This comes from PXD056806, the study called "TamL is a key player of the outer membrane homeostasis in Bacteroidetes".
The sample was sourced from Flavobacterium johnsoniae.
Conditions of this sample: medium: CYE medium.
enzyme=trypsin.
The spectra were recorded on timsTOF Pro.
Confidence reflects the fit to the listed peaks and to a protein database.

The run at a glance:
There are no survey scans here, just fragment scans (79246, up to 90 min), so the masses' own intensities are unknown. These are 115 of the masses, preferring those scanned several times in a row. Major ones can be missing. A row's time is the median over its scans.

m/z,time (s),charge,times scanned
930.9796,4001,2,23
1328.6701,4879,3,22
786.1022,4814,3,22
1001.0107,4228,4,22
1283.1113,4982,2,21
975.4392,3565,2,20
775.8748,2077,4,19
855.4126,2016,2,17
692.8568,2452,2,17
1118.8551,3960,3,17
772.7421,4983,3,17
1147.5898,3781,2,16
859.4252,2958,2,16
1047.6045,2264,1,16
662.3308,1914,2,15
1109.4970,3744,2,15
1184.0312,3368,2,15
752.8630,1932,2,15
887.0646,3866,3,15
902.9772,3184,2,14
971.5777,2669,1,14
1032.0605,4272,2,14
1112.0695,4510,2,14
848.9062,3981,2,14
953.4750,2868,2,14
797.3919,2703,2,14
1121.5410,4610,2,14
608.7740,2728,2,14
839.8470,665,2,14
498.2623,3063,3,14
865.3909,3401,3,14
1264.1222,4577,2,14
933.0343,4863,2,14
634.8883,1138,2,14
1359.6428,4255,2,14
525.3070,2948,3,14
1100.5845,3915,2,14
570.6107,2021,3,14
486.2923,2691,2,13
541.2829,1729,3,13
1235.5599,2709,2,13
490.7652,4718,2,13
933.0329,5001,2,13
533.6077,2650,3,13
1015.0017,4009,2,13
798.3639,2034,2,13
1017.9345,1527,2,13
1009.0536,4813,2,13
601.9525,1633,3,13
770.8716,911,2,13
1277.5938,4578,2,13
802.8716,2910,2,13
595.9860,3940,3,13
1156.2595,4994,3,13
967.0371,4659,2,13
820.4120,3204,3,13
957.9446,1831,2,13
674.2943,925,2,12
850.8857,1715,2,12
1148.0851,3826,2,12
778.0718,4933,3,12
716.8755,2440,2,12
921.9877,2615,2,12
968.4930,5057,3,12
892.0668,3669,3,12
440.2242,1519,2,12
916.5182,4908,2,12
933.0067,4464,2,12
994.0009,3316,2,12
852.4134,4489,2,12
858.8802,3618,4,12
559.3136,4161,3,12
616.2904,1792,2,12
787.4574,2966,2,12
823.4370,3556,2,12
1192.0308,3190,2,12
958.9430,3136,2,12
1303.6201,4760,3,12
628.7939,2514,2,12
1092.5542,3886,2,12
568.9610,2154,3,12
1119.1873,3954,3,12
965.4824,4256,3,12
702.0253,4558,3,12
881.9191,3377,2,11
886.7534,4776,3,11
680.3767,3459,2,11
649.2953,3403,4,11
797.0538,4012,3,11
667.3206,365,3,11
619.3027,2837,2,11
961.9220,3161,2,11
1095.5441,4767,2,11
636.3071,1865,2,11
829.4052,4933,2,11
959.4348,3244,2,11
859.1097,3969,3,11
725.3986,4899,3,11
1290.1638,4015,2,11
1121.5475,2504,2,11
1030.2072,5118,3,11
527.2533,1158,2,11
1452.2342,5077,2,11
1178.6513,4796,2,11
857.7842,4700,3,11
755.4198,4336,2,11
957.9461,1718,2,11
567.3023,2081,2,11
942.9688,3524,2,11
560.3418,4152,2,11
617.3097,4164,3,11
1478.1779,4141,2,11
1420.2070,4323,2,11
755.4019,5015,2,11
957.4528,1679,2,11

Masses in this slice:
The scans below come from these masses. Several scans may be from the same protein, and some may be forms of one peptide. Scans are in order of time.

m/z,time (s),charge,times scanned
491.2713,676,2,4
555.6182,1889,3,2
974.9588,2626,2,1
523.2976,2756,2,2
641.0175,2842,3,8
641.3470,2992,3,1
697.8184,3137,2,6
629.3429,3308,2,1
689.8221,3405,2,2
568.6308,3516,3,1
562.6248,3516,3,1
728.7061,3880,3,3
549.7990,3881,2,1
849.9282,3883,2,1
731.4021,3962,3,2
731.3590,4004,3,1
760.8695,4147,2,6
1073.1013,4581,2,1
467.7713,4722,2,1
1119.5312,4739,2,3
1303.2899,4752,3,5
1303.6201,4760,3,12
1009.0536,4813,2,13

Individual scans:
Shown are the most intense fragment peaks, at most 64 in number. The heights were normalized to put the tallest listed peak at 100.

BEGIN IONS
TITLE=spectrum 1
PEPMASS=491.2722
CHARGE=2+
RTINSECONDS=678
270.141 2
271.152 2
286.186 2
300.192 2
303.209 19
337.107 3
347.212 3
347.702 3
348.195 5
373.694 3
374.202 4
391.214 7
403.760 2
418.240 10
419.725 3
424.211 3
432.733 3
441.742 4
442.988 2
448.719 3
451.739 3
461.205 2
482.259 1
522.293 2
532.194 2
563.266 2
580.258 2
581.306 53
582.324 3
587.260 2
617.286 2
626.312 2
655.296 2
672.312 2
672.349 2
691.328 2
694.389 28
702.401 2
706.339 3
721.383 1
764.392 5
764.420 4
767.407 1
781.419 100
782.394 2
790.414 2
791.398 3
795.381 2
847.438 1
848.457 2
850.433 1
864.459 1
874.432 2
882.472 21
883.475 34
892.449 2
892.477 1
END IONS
Interpreted peaks: 303.209 y(2), 418.240 y(3), 581.306 y(4), 694.389 y(5), 347.702 y(5)++, 781.419 y(6), 391.214 y(6)++, 882.472 y(7), 441.742 y(7)++, 286.186 y(2)-NH3, 764.392 y(6)-NH3, 864.459 y(7)-H2O, 432.733 y(7)-H2O++, 270.141 b(3)-H2O, 790.414 b(7)-NH3, 482.259 parent-H2O++
Proposed peptide: VTSLYDKR
Confidence: 99%
From: SusC-like TonB-dependent receptor (Fjoh_4559, A5FB67)

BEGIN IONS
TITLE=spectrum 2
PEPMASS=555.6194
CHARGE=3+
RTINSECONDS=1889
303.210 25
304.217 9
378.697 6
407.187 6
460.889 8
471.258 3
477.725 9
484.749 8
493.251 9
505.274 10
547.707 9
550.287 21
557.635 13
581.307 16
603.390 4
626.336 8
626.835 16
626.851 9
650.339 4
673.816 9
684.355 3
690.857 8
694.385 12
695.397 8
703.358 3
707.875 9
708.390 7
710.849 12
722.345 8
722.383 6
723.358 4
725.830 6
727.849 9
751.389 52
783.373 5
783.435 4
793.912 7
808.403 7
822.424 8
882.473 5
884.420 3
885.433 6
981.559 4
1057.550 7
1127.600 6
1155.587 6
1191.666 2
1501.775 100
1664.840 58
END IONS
Relative to scan 1, the neutral mass is about 683.31 Da heavier. Shared peaks include that scan's y(2), y(4), y(5) and y(7).
Interpreted peaks: 303.210 y(2), 581.307 y(4), 694.385 y(5), 882.473 y(7), 626.336 y(10)++, 707.875 y(11)++, 1501.775 y(12), 751.389 y(12)++, 783.373 b(6), 884.420 b(7), 477.725 b(8)-NH3++, 1664.840 parent, 407.187 int YDK
Proposed peptide: YSYNRVTSLYDKR
Confidence: 99%
From: SusC-like TonB-dependent receptor (Fjoh_4559, A5FB67)

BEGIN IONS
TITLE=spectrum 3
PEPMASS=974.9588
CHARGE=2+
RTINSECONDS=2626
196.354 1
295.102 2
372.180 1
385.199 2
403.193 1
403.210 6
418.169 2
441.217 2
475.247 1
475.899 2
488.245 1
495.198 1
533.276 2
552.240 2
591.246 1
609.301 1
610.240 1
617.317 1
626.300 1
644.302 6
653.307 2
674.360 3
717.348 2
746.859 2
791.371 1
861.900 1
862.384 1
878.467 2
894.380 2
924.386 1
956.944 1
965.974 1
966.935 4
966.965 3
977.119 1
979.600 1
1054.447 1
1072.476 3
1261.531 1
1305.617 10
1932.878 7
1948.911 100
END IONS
Interpreted peaks: 403.210 y(4), 674.360 y(7), 1305.617 y(13), 653.307 y(13)++, 717.348 y(14)++, 644.302 b(7), 441.217 b(5)-H2O, 626.300 b(7)-H2O, 1054.447 b(11)-NH3, 1948.911 parent
Proposed peptide: LNSGSGQPNDTFGSLAGGNR
Confidence: 60%
From: SusC-like TonB-dependent receptor (Fjoh_4559, A5FB67), if the peptide is right

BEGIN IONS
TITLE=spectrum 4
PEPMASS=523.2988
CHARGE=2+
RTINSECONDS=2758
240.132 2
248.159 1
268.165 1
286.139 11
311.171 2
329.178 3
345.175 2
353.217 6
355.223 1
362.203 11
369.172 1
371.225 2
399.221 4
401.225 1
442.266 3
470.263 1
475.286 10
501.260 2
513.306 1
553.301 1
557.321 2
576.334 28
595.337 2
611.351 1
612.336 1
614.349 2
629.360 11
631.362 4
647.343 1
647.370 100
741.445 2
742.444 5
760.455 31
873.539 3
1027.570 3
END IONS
Interpreted peaks: 248.159 y(2), 362.203 y(3), 475.286 y(4), 576.334 y(5), 647.370 y(6), 760.455 y(7), 873.539 y(8), 286.139 b(3), 399.221 b(4), 470.263 b(5), 345.175 y(3)-NH3, 629.360 y(6)-H2O, 742.444 y(7)-H2O, 553.301 b(6)-H2O, 442.266 a(5)
Proposed peptide: GDLIATINTK
Confidence: 99%
From: SusC-like TonB-dependent receptor (Fjoh_4559, A5FB67)

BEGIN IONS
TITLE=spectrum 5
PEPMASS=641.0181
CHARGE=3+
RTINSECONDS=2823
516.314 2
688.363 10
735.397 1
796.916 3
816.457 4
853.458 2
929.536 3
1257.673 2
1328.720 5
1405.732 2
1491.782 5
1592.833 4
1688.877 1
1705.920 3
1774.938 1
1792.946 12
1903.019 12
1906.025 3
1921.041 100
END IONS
Interpreted peaks: 516.314 y(4), 688.363 y(6), 816.457 y(7), 929.536 y(8), 1257.673 y(11), 1328.720 y(12), 1491.782 y(13), 1592.833 y(14), 796.916 y(14)++, 1705.920 y(15), 853.458 y(15)++, 1792.946 y(16), 735.397 b(7), 1405.732 b(13), 1688.877 y(15)-NH3, 1774.938 y(16)-H2O, 1921.041 parent
Proposed peptide: KSLTYAAQELKGDELVR
Confidence: 99%
From: SusC-like TonB-dependent receptor (Fjoh_4559, A5FB67)

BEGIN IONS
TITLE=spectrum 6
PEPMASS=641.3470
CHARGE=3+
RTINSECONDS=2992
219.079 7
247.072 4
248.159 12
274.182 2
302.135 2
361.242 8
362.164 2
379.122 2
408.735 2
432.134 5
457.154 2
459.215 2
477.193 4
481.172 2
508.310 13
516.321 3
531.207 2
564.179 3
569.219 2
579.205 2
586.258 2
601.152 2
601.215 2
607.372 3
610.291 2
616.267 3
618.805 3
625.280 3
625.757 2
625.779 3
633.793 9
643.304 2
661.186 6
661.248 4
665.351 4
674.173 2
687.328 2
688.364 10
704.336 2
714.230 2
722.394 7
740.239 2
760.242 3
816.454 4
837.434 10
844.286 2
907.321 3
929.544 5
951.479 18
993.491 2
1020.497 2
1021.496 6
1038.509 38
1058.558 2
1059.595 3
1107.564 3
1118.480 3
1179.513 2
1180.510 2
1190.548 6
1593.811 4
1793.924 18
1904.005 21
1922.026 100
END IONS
Compared with scan 5, the neutral mass is about 0.99 Da heavier. Recurring here: scan 5's y(4), y(6), y(7) and y(8). Shifted by that mass: that scan's y(14) to 1593.811, y(16) to 1793.924.
Interpreted peaks: 274.182 y(2), 516.321 y(4), 688.364 y(6), 816.454 y(7), 408.735 y(7)++, 929.544 y(8), 665.351 y(12)++, 1593.811 y(14), 1793.924 y(16), 993.491 b(9), 1922.026 parent
Proposed peptide: KSLTYAAQ(+0.98)ELKGDELVR
Confidence: 65%
From: SusC-like TonB-dependent receptor (Fjoh_4559, A5FB67), if the peptide is right

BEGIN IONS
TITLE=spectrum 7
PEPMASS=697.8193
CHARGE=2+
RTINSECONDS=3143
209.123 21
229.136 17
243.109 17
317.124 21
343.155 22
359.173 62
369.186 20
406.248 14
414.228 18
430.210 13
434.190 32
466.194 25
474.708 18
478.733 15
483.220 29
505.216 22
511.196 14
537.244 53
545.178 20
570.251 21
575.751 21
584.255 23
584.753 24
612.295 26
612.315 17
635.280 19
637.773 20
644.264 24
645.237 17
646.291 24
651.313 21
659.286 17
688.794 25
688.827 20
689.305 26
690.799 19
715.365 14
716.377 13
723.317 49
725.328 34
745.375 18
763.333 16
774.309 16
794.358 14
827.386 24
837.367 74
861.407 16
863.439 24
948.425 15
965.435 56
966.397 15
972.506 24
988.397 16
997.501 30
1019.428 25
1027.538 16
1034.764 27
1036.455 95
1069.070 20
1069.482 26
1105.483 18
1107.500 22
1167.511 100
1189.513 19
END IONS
Interpreted peaks: 537.244 y(4), 723.317 y(5), 837.367 y(6), 965.435 y(7), 483.220 y(7)++, 1036.455 y(8), 1167.511 y(9), 584.255 y(9)++, 359.173 b(3), 430.210 b(4), 474.708 y(7)-NH3++, 1019.428 y(8)-NH3, 575.751 y(9)-NH3++, 988.397 b(8)-NH3, 689.305 parent-NH3++, 584.753 y(9)++ 13C
Proposed peptide: NLMAQNWM(+15.99)TNR
Confidence: 99%
From: SusC-like TonB-dependent receptor (Fjoh_4559, A5FB67)

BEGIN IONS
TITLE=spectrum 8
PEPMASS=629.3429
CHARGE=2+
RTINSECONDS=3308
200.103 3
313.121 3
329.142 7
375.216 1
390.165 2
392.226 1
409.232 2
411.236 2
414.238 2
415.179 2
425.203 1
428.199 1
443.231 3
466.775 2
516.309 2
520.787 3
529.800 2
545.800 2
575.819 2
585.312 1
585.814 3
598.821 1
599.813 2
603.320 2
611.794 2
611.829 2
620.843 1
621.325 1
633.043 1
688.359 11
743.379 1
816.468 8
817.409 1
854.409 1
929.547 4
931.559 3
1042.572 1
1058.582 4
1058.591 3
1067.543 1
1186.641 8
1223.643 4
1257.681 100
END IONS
Compared with scan 5, this peptide measures about 663.36 Da lighter. The peaks in common include scan 5's y(4), y(6), y(7) and y(8).
Interpreted peaks: 516.309 y(4), 688.359 y(6), 816.468 y(7), 929.547 y(8), 1058.582 y(9), 529.800 y(9)++, 1186.641 y(10), 200.103 b(2), 329.142 b(3), 520.787 y(9)-H2O++, 585.312 y(10)-NH3++, 425.203 b(4)-NH3, 1257.681 parent, 415.179 int GDEL
Proposed peptide: AQELKGDELVR
Confidence: 99%
From: SusC-like TonB-dependent receptor (Fjoh_4559, A5FB67)

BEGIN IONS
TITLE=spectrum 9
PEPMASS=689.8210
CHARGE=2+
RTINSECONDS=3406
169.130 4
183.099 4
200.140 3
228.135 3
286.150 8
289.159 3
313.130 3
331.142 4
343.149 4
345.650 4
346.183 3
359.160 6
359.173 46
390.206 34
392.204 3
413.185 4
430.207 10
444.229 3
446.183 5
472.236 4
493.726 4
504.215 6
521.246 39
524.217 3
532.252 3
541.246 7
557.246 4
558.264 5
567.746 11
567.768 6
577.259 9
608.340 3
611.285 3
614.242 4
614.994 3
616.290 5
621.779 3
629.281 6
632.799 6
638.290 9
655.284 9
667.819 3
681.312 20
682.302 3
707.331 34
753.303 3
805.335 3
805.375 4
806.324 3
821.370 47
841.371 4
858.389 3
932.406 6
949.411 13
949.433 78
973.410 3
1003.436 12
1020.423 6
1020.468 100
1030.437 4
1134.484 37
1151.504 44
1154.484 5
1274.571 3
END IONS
Against scan 7, the neutral mass is about 16.00 Da lighter. Recurring here: scan 7's b(3) and b(4). Moved by the same mass: scan 7's y(4) to 521.246, y(5) to 707.331, y(6) to 821.370, y(7) to 949.433, y(8) to 1020.468.
Interpreted peaks: 289.159 y(2), 390.206 y(3), 521.246 y(4), 707.331 y(5), 821.370 y(6), 949.433 y(7), 1020.468 y(8), 1151.504 y(9), 632.799 y(10)++, 228.135 b(2), 359.173 b(3), 430.207 b(4), 558.264 b(5), 858.389 b(7), 504.215 y(4)-NH3, 345.650 y(5)-NH3++, 932.406 y(7)-NH3, 1003.436 y(8)-NH3, 1134.484 y(9)-NH3, 567.746 y(9)-NH3++, 413.185 b(4)-NH3, 541.246 b(5)-NH3, 655.284 b(6)-NH3, 841.371 b(7)-NH3, 200.140 a(2), 681.312 parent-NH3++, 331.142 int MAQ, 444.229 int LMAQ
Proposed peptide: NLMAQNWMTNR
Confidence: 99%
From: SusC-like TonB-dependent receptor (Fjoh_4559, A5FB67)

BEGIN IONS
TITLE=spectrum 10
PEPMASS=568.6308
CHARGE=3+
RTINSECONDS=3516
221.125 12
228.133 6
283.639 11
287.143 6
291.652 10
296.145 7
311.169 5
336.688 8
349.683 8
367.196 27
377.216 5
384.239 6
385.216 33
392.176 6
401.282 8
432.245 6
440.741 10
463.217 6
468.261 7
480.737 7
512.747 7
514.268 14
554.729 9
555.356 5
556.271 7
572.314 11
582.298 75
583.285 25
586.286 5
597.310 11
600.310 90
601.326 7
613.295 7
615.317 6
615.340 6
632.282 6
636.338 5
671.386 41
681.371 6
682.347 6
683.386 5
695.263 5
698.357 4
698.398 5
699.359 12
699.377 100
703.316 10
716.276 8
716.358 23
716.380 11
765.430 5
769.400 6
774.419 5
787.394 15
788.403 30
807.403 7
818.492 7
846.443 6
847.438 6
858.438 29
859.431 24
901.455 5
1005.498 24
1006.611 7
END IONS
Interpreted peaks: 367.196 y(3), 514.268 y(4), 615.317 y(5), 716.358 y(6), 787.394 y(7), 858.438 y(8), 1005.498 y(9), 385.216 b(3), 600.310 b(5), 699.377 b(6), 846.443 b(7), 597.310 y(5)-H2O, 698.357 y(6)-H2O, 349.683 y(6)-H2O++, 582.298 b(5)-H2O, 583.285 b(5)-NH3, 291.652 b(5)-H2O++, 681.371 b(6)-H2O, 682.347 b(6)-NH3, 572.314 a(5), 228.133 int VQ
Proposed peptide: REVQSVFAATTFGYK
Confidence: 99%
From: SusC-like TonB-dependent receptor (Fjoh_4559, A5FB67)

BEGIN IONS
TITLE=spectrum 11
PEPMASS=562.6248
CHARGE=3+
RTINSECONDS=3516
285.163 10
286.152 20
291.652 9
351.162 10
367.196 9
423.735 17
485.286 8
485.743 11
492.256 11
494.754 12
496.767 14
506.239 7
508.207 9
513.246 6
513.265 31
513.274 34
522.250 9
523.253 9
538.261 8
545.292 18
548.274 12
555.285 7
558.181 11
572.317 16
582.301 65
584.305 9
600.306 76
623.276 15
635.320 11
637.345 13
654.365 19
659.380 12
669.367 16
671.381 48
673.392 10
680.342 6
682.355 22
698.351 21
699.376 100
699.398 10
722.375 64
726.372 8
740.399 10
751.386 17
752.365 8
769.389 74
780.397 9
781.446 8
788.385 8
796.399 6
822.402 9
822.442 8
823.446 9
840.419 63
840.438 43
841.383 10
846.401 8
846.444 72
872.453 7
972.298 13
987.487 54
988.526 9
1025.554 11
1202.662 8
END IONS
Against scan 10, the neutral mass is about 18.02 Da lighter. The peaks in common include scan 10's b(5), b(6), b(7) and y(3). Moved by the same mass: scan 10's y(6) to 698.351, y(7) to 769.389, y(8) to 840.419, y(9) to 987.487.
Interpreted peaks: 367.196 y(3), 698.351 y(6), 769.389 y(7), 840.419 y(8), 987.487 y(9), 286.152 b(2), 513.274 b(4), 600.306 b(5), 699.376 b(6), 846.444 b(7), 423.735 b(7)++, 988.526 b(9), 545.292 b(10)++, 680.342 y(6)-H2O, 751.386 y(7)-H2O, 752.365 y(7)-NH3, 822.402 y(8)-H2O, 485.743 y(9)-NH3++, 582.301 b(5)-H2O, 291.652 b(5)-H2O++, 682.355 b(6)-NH3, 572.317 a(5), 671.381 a(6)
Proposed peptide: REVQSVFAATT(-18.01)FGYK
Confidence: 60%
Other possibilities: REVQSVFAAT(-18.01)TFGYK, probability 25%
From: SusC-like TonB-dependent receptor (Fjoh_4559, A5FB67)

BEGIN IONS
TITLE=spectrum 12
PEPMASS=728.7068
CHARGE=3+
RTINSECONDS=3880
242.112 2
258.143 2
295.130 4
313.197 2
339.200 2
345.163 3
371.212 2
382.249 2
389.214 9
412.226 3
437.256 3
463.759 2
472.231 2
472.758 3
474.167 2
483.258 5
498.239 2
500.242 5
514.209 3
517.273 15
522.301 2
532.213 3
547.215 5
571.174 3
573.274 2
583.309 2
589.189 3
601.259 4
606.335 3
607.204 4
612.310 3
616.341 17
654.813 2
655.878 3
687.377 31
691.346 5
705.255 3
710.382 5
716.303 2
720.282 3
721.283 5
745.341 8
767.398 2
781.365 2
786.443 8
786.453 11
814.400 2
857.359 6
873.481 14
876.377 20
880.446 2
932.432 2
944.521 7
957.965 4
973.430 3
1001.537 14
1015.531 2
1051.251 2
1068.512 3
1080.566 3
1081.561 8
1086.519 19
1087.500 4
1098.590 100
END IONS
Interpreted peaks: 389.214 y(4), 517.273 y(5), 616.341 y(6), 687.377 y(7), 786.443 y(8), 873.481 y(9), 944.521 y(10), 472.758 y(10)++, 1001.537 y(11), 1098.590 y(12), 606.335 y(13)++, 957.965 y(20)++, 745.341 b(8), 876.377 b(9), 973.430 b(10), 1086.519 b(11), 258.143 y(2)-NH3, 500.242 y(5)-NH3, 463.759 y(10)-H2O++, 1080.566 y(12)-H2O, 1081.561 y(12)-NH3, 1068.512 b(11)-H2O, 339.200 int LPGA, 483.258 int PGASVA
Proposed peptide: GVITDSDGMPLPGASVAVQGGQK
Confidence: 99%
From: SusC-like TonB-dependent receptor (Fjoh_4559, A5FB67)

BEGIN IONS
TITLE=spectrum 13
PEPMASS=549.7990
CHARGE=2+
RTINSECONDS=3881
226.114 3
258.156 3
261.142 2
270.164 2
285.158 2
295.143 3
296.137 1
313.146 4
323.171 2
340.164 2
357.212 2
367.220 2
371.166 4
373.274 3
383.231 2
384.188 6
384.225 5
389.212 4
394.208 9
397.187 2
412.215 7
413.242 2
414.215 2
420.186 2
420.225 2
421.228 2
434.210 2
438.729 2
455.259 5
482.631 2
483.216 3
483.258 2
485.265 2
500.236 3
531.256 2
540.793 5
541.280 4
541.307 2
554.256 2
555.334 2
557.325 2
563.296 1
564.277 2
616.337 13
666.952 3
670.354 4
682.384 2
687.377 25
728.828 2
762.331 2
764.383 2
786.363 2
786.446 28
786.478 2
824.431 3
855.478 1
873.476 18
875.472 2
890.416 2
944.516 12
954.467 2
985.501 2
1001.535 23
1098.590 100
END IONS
Against scan 12, the neutral mass is about 1085.52 Da lighter. The peaks in common include that scan's y(4), y(6), y(7), y(8), y(9), y(10) and y(11).
Interpreted peaks: 389.212 y(4), 616.337 y(6), 687.377 y(7), 786.446 y(8), 873.476 y(9), 944.516 y(10), 1001.535 y(11), 226.114 b(3), 313.146 b(4), 412.215 b(5), 483.258 b(6), 824.431 b(10), 500.236 y(5)-NH3, 670.354 y(7)-NH3, 855.478 y(9)-H2O, 295.143 b(4)-H2O, 394.208 b(5)-H2O, 384.225 a(5), 455.259 a(6), 540.793 parent-H2O++, 541.280 parent-NH3++, 1098.590 parent, 357.212 int SVAV, 371.166 int QGGQ
Proposed peptide: PGASVAVQGGQK
Confidence: 99%
From: SusC-like TonB-dependent receptor (Fjoh_4559, A5FB67)

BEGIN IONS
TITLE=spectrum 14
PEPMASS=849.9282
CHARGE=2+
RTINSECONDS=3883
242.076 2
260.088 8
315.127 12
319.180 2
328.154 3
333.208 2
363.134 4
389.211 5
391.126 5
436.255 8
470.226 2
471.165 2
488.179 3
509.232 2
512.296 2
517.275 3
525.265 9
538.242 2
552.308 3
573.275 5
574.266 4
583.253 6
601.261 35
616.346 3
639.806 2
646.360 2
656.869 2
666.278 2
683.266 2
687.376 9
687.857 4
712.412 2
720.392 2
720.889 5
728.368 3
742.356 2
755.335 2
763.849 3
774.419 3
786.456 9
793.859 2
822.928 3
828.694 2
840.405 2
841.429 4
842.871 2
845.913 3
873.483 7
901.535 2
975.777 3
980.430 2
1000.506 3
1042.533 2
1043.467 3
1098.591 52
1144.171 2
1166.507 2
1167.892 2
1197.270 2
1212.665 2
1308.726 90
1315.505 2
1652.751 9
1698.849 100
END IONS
Against scan 12, this peptide measures about 485.26 Da lighter. Shared peaks include that scan's y(4), y(5), y(6), y(7), y(8), y(9) and y(12). Shifted by that mass: that scan's b(8) to 260.088 (b(3) here), b(9) to 391.126 (b(4) here), b(10) to 488.179 (b(5) here), b(11) to 601.261 (b(6) here).
Interpreted peaks: 389.211 y(4), 517.275 y(5), 616.346 y(6), 687.376 y(7), 786.456 y(8), 873.483 y(9), 1098.591 y(12), 1308.726 y(14), 720.392 y(15)++, 260.088 b(3), 391.126 b(4), 488.179 b(5), 601.261 b(6), 755.335 b(8), 646.360 y(14)-NH3++, 242.076 b(3)-H2O, 583.253 b(6)-H2O, 363.134 a(4), 841.429 parent-NH3++, 1698.849 parent, 436.255 int PLPGA
Proposed peptide: SDGMPLPGASVAVQGGQK
Confidence: 99%
From: SusC-like TonB-dependent receptor (Fjoh_4559, A5FB67)

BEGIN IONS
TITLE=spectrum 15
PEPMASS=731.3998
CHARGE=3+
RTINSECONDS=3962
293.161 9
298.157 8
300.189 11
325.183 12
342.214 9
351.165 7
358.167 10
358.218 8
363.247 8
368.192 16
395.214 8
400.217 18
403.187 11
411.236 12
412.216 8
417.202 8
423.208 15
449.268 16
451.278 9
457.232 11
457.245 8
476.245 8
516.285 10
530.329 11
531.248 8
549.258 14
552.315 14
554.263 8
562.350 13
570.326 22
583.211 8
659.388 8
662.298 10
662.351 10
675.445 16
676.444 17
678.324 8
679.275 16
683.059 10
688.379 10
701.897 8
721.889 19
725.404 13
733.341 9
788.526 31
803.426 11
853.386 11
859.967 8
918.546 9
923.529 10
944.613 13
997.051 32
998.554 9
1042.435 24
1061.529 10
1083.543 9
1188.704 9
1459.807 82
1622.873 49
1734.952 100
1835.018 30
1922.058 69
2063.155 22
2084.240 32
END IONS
Interpreted peaks: 449.268 y(4), 562.350 y(5), 675.445 y(6), 788.526 y(7), 944.613 y(9), 530.329 y(10)++, 701.897 y(14)++, 1459.807 y(15), 1622.873 y(16), 1835.018 y(18), 1922.058 y(19), 997.051 y(20)++, 358.167 b(5), 457.245 b(6), 570.326 b(7), 721.889 y(15)-NH3++, 803.426 y(16)-NH3++, 859.967 y(17)-NH3++, 552.315 b(7)-H2O, 725.404 parent-H2O+++, 300.189 int SVL
Proposed peptide: GAAASVLYGSQGAN(+0.98)GVILLSSKK
Confidence: 95%
From: SusC-like TonB-dependent receptor (Fjoh_4559, A5FB67)

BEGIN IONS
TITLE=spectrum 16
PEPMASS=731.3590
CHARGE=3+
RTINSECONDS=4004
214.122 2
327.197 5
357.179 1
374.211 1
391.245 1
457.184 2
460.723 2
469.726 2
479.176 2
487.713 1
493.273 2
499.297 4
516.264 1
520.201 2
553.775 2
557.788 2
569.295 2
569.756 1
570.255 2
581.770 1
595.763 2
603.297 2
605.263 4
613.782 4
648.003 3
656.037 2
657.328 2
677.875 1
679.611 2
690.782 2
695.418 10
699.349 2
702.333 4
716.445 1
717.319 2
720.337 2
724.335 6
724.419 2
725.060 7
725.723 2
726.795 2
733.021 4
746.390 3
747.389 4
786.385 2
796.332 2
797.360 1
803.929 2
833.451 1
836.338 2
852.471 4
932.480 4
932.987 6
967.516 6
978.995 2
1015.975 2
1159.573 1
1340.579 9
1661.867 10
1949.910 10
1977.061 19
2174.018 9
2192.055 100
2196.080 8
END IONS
Interpreted peaks: 724.419 y(6), 852.471 y(8), 967.516 y(9), 557.788 y(10)++, 1949.910 y(17), 702.333 b(6), 1340.579 b(11), 690.782 b(12)-NH3++
Proposed peptide: NKSEDKNDFFN(+0.98)GALSLTYK
Confidence: 70%
From: SusC-like TonB-dependent receptor (Fjoh_4559, A5FB67), if the peptide is right

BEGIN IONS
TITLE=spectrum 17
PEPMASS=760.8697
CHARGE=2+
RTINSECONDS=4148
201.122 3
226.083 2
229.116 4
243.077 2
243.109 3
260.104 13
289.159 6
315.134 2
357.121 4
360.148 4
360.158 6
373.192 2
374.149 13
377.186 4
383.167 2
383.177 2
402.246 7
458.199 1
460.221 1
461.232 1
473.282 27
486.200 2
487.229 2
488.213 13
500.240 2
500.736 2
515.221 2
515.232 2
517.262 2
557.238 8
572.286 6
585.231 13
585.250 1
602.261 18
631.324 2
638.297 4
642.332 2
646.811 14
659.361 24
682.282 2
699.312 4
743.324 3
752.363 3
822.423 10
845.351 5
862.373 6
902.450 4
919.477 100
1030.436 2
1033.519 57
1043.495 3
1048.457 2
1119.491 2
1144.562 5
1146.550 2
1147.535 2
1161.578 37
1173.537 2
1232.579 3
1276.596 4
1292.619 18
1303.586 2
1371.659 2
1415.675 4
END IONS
Interpreted peaks: 289.159 y(2), 402.246 y(3), 473.282 y(4), 659.361 y(5), 822.423 y(6), 919.477 y(7), 1033.519 y(8), 517.262 y(8)++, 1161.578 y(9), 1292.619 y(10), 646.811 y(10)++, 229.116 b(2), 360.158 b(3), 488.213 b(4), 602.261 b(5), 699.312 b(6), 862.373 b(7), 1048.457 b(8), 1119.491 b(9), 1232.579 b(10), 642.332 y(5)-NH3, 902.450 y(7)-NH3, 638.297 y(10)-NH3++, 585.231 b(5)-NH3, 682.282 b(6)-NH3, 845.351 b(7)-NH3, 1030.436 b(8)-H2O, 201.122 a(2), 460.221 a(4), 243.109 int QN, 260.104 int MQ, 373.192 int IMQ, 374.149 int MQN, 487.229 int IMQN, 631.324 int PYWAI
Proposed peptide: DIMQNPYWAINR
Confidence: 99%
From: SusC-like TonB-dependent receptor (Fjoh_4559, A5FB67)

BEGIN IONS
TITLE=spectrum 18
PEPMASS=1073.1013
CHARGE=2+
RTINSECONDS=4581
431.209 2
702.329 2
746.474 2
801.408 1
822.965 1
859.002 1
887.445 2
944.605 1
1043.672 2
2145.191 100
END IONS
Interpreted peaks: 746.474 y(7), 944.605 y(9), 1043.672 y(10), 822.965 y(16)++, 702.329 b(7)
Proposed peptide: MQVAASNALSEVVVTSLGIKK
Confidence: 90%
From: SusC-like TonB-dependent receptor (Fjoh_4559, A5FB67)

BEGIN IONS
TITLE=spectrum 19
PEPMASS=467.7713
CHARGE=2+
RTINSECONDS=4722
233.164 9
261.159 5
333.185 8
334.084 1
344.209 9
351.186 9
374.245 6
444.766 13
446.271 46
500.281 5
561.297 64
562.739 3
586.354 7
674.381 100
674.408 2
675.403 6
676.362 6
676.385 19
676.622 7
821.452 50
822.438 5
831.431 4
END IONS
Interpreted peaks: 333.185 y(3), 446.271 y(4), 561.297 y(5), 674.381 y(6), 821.452 y(7), 261.159 b(2), 374.245 b(3), 233.164 a(2)
Proposed peptide: LFLDLTGR
Confidence: 99%
From: SusC-like TonB-dependent receptor (Fjoh_4559, A5FB67)

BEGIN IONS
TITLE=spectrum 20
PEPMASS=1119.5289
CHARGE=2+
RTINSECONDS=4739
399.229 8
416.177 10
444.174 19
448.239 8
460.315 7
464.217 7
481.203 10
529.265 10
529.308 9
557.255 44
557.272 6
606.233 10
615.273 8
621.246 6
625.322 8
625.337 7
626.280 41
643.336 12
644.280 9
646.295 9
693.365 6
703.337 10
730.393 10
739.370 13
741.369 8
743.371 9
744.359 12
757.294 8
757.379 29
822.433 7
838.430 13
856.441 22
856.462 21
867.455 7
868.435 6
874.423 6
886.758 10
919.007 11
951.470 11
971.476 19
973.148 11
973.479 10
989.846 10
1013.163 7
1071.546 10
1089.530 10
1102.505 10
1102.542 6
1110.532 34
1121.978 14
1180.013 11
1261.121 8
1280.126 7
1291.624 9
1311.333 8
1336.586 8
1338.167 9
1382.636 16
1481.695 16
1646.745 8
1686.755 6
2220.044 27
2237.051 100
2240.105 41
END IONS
Interpreted peaks: 460.315 y(4), 1382.636 y(12), 1481.695 y(13), 444.174 b(5), 557.255 b(6), 644.280 b(7), 757.379 b(8), 856.441 b(9), 971.476 b(10), 626.280 b(7)-H2O, 739.370 b(8)-H2O, 838.430 b(9)-H2O, 416.177 a(5), 529.265 a(6), 1110.532 parent-H2O++
Proposed peptide: DGGDVISLVN(+0.98)PDDYEGMTVLK
Confidence: 90%
From: SusC-like TonB-dependent receptor (Fjoh_4559, A5FB67)

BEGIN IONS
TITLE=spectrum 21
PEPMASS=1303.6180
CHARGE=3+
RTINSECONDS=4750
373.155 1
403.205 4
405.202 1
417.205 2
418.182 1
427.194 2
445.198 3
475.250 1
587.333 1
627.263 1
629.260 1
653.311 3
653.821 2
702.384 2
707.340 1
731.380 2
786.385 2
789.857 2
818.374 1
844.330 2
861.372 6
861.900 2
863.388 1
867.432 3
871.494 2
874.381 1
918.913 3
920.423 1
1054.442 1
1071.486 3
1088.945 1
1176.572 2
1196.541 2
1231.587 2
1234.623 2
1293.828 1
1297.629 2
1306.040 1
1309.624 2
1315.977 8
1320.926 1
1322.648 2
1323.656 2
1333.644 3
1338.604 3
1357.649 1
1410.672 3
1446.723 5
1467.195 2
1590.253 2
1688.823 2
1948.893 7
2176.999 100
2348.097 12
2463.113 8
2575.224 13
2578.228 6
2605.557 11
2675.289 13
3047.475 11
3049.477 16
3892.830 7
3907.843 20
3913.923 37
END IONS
Interpreted peaks: 403.205 y(4), 587.333 y(6), 731.380 y(8), 653.311 y(13)++, 1948.893 y(20), 2176.999 y(22), 1231.587 y(25)++, 2575.224 y(26), 3047.475 y(30), 1688.823 y(33)++, 445.198 b(5), 861.372 b(9), 1071.486 b(11), 1333.644 b(13), 1446.723 b(14), 1410.672 y(28)-NH3++, 1467.195 y(29)-NH3++, 427.194 b(5)-H2O, 629.260 b(7)-NH3, 844.330 b(9)-NH3, 1297.629 parent-NH3+++, 3907.843 parent
Proposed peptide: GNSSVSNSQPLYVIDGIPMLNSGSGQPNDTFGSLAGGNR selected as M+1
Confidence: 85%
From: SusC-like TonB-dependent receptor (Fjoh_4559, A5FB67)

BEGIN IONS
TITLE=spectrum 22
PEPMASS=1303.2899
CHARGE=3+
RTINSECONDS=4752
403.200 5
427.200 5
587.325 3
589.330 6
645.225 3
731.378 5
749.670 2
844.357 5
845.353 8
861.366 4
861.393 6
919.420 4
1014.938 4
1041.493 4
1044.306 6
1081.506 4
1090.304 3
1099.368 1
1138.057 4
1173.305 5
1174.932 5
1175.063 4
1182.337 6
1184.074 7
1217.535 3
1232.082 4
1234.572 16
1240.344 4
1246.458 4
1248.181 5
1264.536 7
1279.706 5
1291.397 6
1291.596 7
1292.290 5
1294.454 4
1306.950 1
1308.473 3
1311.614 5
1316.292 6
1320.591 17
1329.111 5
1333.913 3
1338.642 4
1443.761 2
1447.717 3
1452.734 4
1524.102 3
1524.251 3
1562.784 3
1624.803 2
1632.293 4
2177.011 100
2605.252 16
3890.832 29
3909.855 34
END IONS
Interpreted peaks: 403.200 y(4), 587.325 y(6), 731.378 y(8), 861.393 y(18)++, 2177.011 y(22), 1524.251 y(30)++, 861.366 b(9), 1234.572 b(12), 1329.111 y(27)-NH3++, 427.200 b(5)-H2O, 844.357 b(9)-NH3, 1217.535 b(12)-NH3
Proposed peptide: GNSSVSNSQPLYVIDGIPMLNSGSGQPNDTFGSLAGGNR
Confidence: 60%
From: SusC-like TonB-dependent receptor (Fjoh_4559, A5FB67), if the peptide is right

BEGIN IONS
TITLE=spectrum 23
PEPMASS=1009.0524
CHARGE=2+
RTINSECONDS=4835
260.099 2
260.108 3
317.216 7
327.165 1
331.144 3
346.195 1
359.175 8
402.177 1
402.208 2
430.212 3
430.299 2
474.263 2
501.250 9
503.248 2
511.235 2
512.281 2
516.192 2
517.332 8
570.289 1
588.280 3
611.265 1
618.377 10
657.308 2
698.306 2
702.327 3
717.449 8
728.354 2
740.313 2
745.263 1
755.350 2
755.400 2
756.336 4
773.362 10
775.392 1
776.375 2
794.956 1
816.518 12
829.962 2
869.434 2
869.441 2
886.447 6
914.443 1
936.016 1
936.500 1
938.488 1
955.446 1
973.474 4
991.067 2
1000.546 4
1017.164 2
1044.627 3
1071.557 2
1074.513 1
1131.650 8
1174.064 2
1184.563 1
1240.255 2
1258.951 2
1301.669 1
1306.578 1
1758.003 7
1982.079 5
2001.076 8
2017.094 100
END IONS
Against scan 18, the neutral mass is about 128.10 Da lighter. Recurring here: that scan's b(7). Shifted by that mass: scan 18's y(7) to 618.377 (y(6) here), y(9) to 816.518 (y(8) here).
Interpreted peaks: 317.216 y(3), 430.299 y(4), 517.332 y(5), 618.377 y(6), 717.449 y(7), 816.518 y(8), 1044.627 y(10), 1131.650 y(11), 829.962 y(17)++, 1758.003 y(18), 260.108 b(2), 359.175 b(3), 430.212 b(4), 501.250 b(5), 588.280 b(6), 702.327 b(7), 773.362 b(8), 886.447 b(9), 973.474 b(10), 755.350 b(8)-H2O, 756.336 b(8)-NH3, 869.434 b(9)-NH3, 1184.563 b(12)-NH3, 1000.546 parent-NH3++, 2017.094 parent
Proposed peptide: MQVAASNALSEVVVTSLGIK
Confidence: 99%
From: SusC-like TonB-dependent receptor (Fjoh_4559, A5FB67)

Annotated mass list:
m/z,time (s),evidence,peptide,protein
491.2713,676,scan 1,VTSLYDKR,SusC-like TonB-dependent receptor (A5FB67)
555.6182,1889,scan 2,YSYNRVTSLYDKR,SusC-like TonB-dependent receptor (A5FB67)
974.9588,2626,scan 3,LNSGSGQPNDTFGSLAGGNR (uncertain),"SusC-like TonB-dependent receptor (A5FB67), if the peptide is right"
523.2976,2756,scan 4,GDLIATINTK,SusC-like TonB-dependent receptor (A5FB67)
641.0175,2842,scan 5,KSLTYAAQELKGDELVR,SusC-like TonB-dependent receptor (A5FB67)
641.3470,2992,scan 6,KSLTYAAQ(+0.98)ELKGDELVR (uncertain),"SusC-like TonB-dependent receptor (A5FB67), if the peptide is right"
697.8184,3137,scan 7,NLMAQNWM(+15.99)TNR,SusC-like TonB-dependent receptor (A5FB67)
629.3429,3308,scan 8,AQELKGDELVR,SusC-like TonB-dependent receptor (A5FB67)
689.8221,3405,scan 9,NLMAQNWMTNR,SusC-like TonB-dependent receptor (A5FB67)
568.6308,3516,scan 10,REVQSVFAATTFGYK,SusC-like TonB-dependent receptor (A5FB67)
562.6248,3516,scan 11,REVQSVFAATT(-18.01)FGYK (site uncertain),SusC-like TonB-dependent receptor (A5FB67)
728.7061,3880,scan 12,GVITDSDGMPLPGASVAVQGGQK,SusC-like TonB-dependent receptor (A5FB67)
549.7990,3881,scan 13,PGASVAVQGGQK,SusC-like TonB-dependent receptor (A5FB67)
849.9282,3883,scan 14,SDGMPLPGASVAVQGGQK,SusC-like TonB-dependent receptor (A5FB67)
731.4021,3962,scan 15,GAAASVLYGSQGAN(+0.98)GVILLSSKK,SusC-like TonB-dependent receptor (A5FB67)
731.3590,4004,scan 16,NKSEDKNDFFN(+0.98)GALSLTYK (uncertain),"SusC-like TonB-dependent receptor (A5FB67), if the peptide is right"
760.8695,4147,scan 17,DIMQNPYWAINR,SusC-like TonB-dependent receptor (A5FB67)
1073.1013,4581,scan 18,MQVAASNALSEVVVTSLGIKK,SusC-like TonB-dependent receptor (A5FB67)
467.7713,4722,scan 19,LFLDLTGR,SusC-like TonB-dependent receptor (A5FB67)
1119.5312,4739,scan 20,DGGDVISLVN(+0.98)PDDYEGMTVLK,SusC-like TonB-dependent receptor (A5FB67)
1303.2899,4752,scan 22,GNSSVSNSQPLYVIDGIPMLNSGSGQPNDTFGSLAGGNR (uncertain),"SusC-like TonB-dependent receptor (A5FB67), if the peptide is right"
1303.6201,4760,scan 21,GNSSVSNSQPLYVIDGIPMLNSGSGQPNDTFGSLAGGNR selected as M+1,SusC-like TonB-dependent receptor (A5FB67)
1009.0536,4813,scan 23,MQVAASNALSEVVVTSLGIK,SusC-like TonB-dependent receptor (A5FB67)

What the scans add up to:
- Scans 1, 2, 4, 5, 7, 8, 9, 10, 11, 12, 13, 14, 15, 17, 18, 19, 20, 21 and 23: 17 peptides of SusC-like TonB-dependent receptor (Fjoh_4559, A5FB67). These scans cover residues 26-48, 92-112, 115-131, 167-249, 412-434, 464-476, 504-513, 572-586 and 589-596 of its 1010 residues. Scans 3, 6, 16 and 22 may belong here too.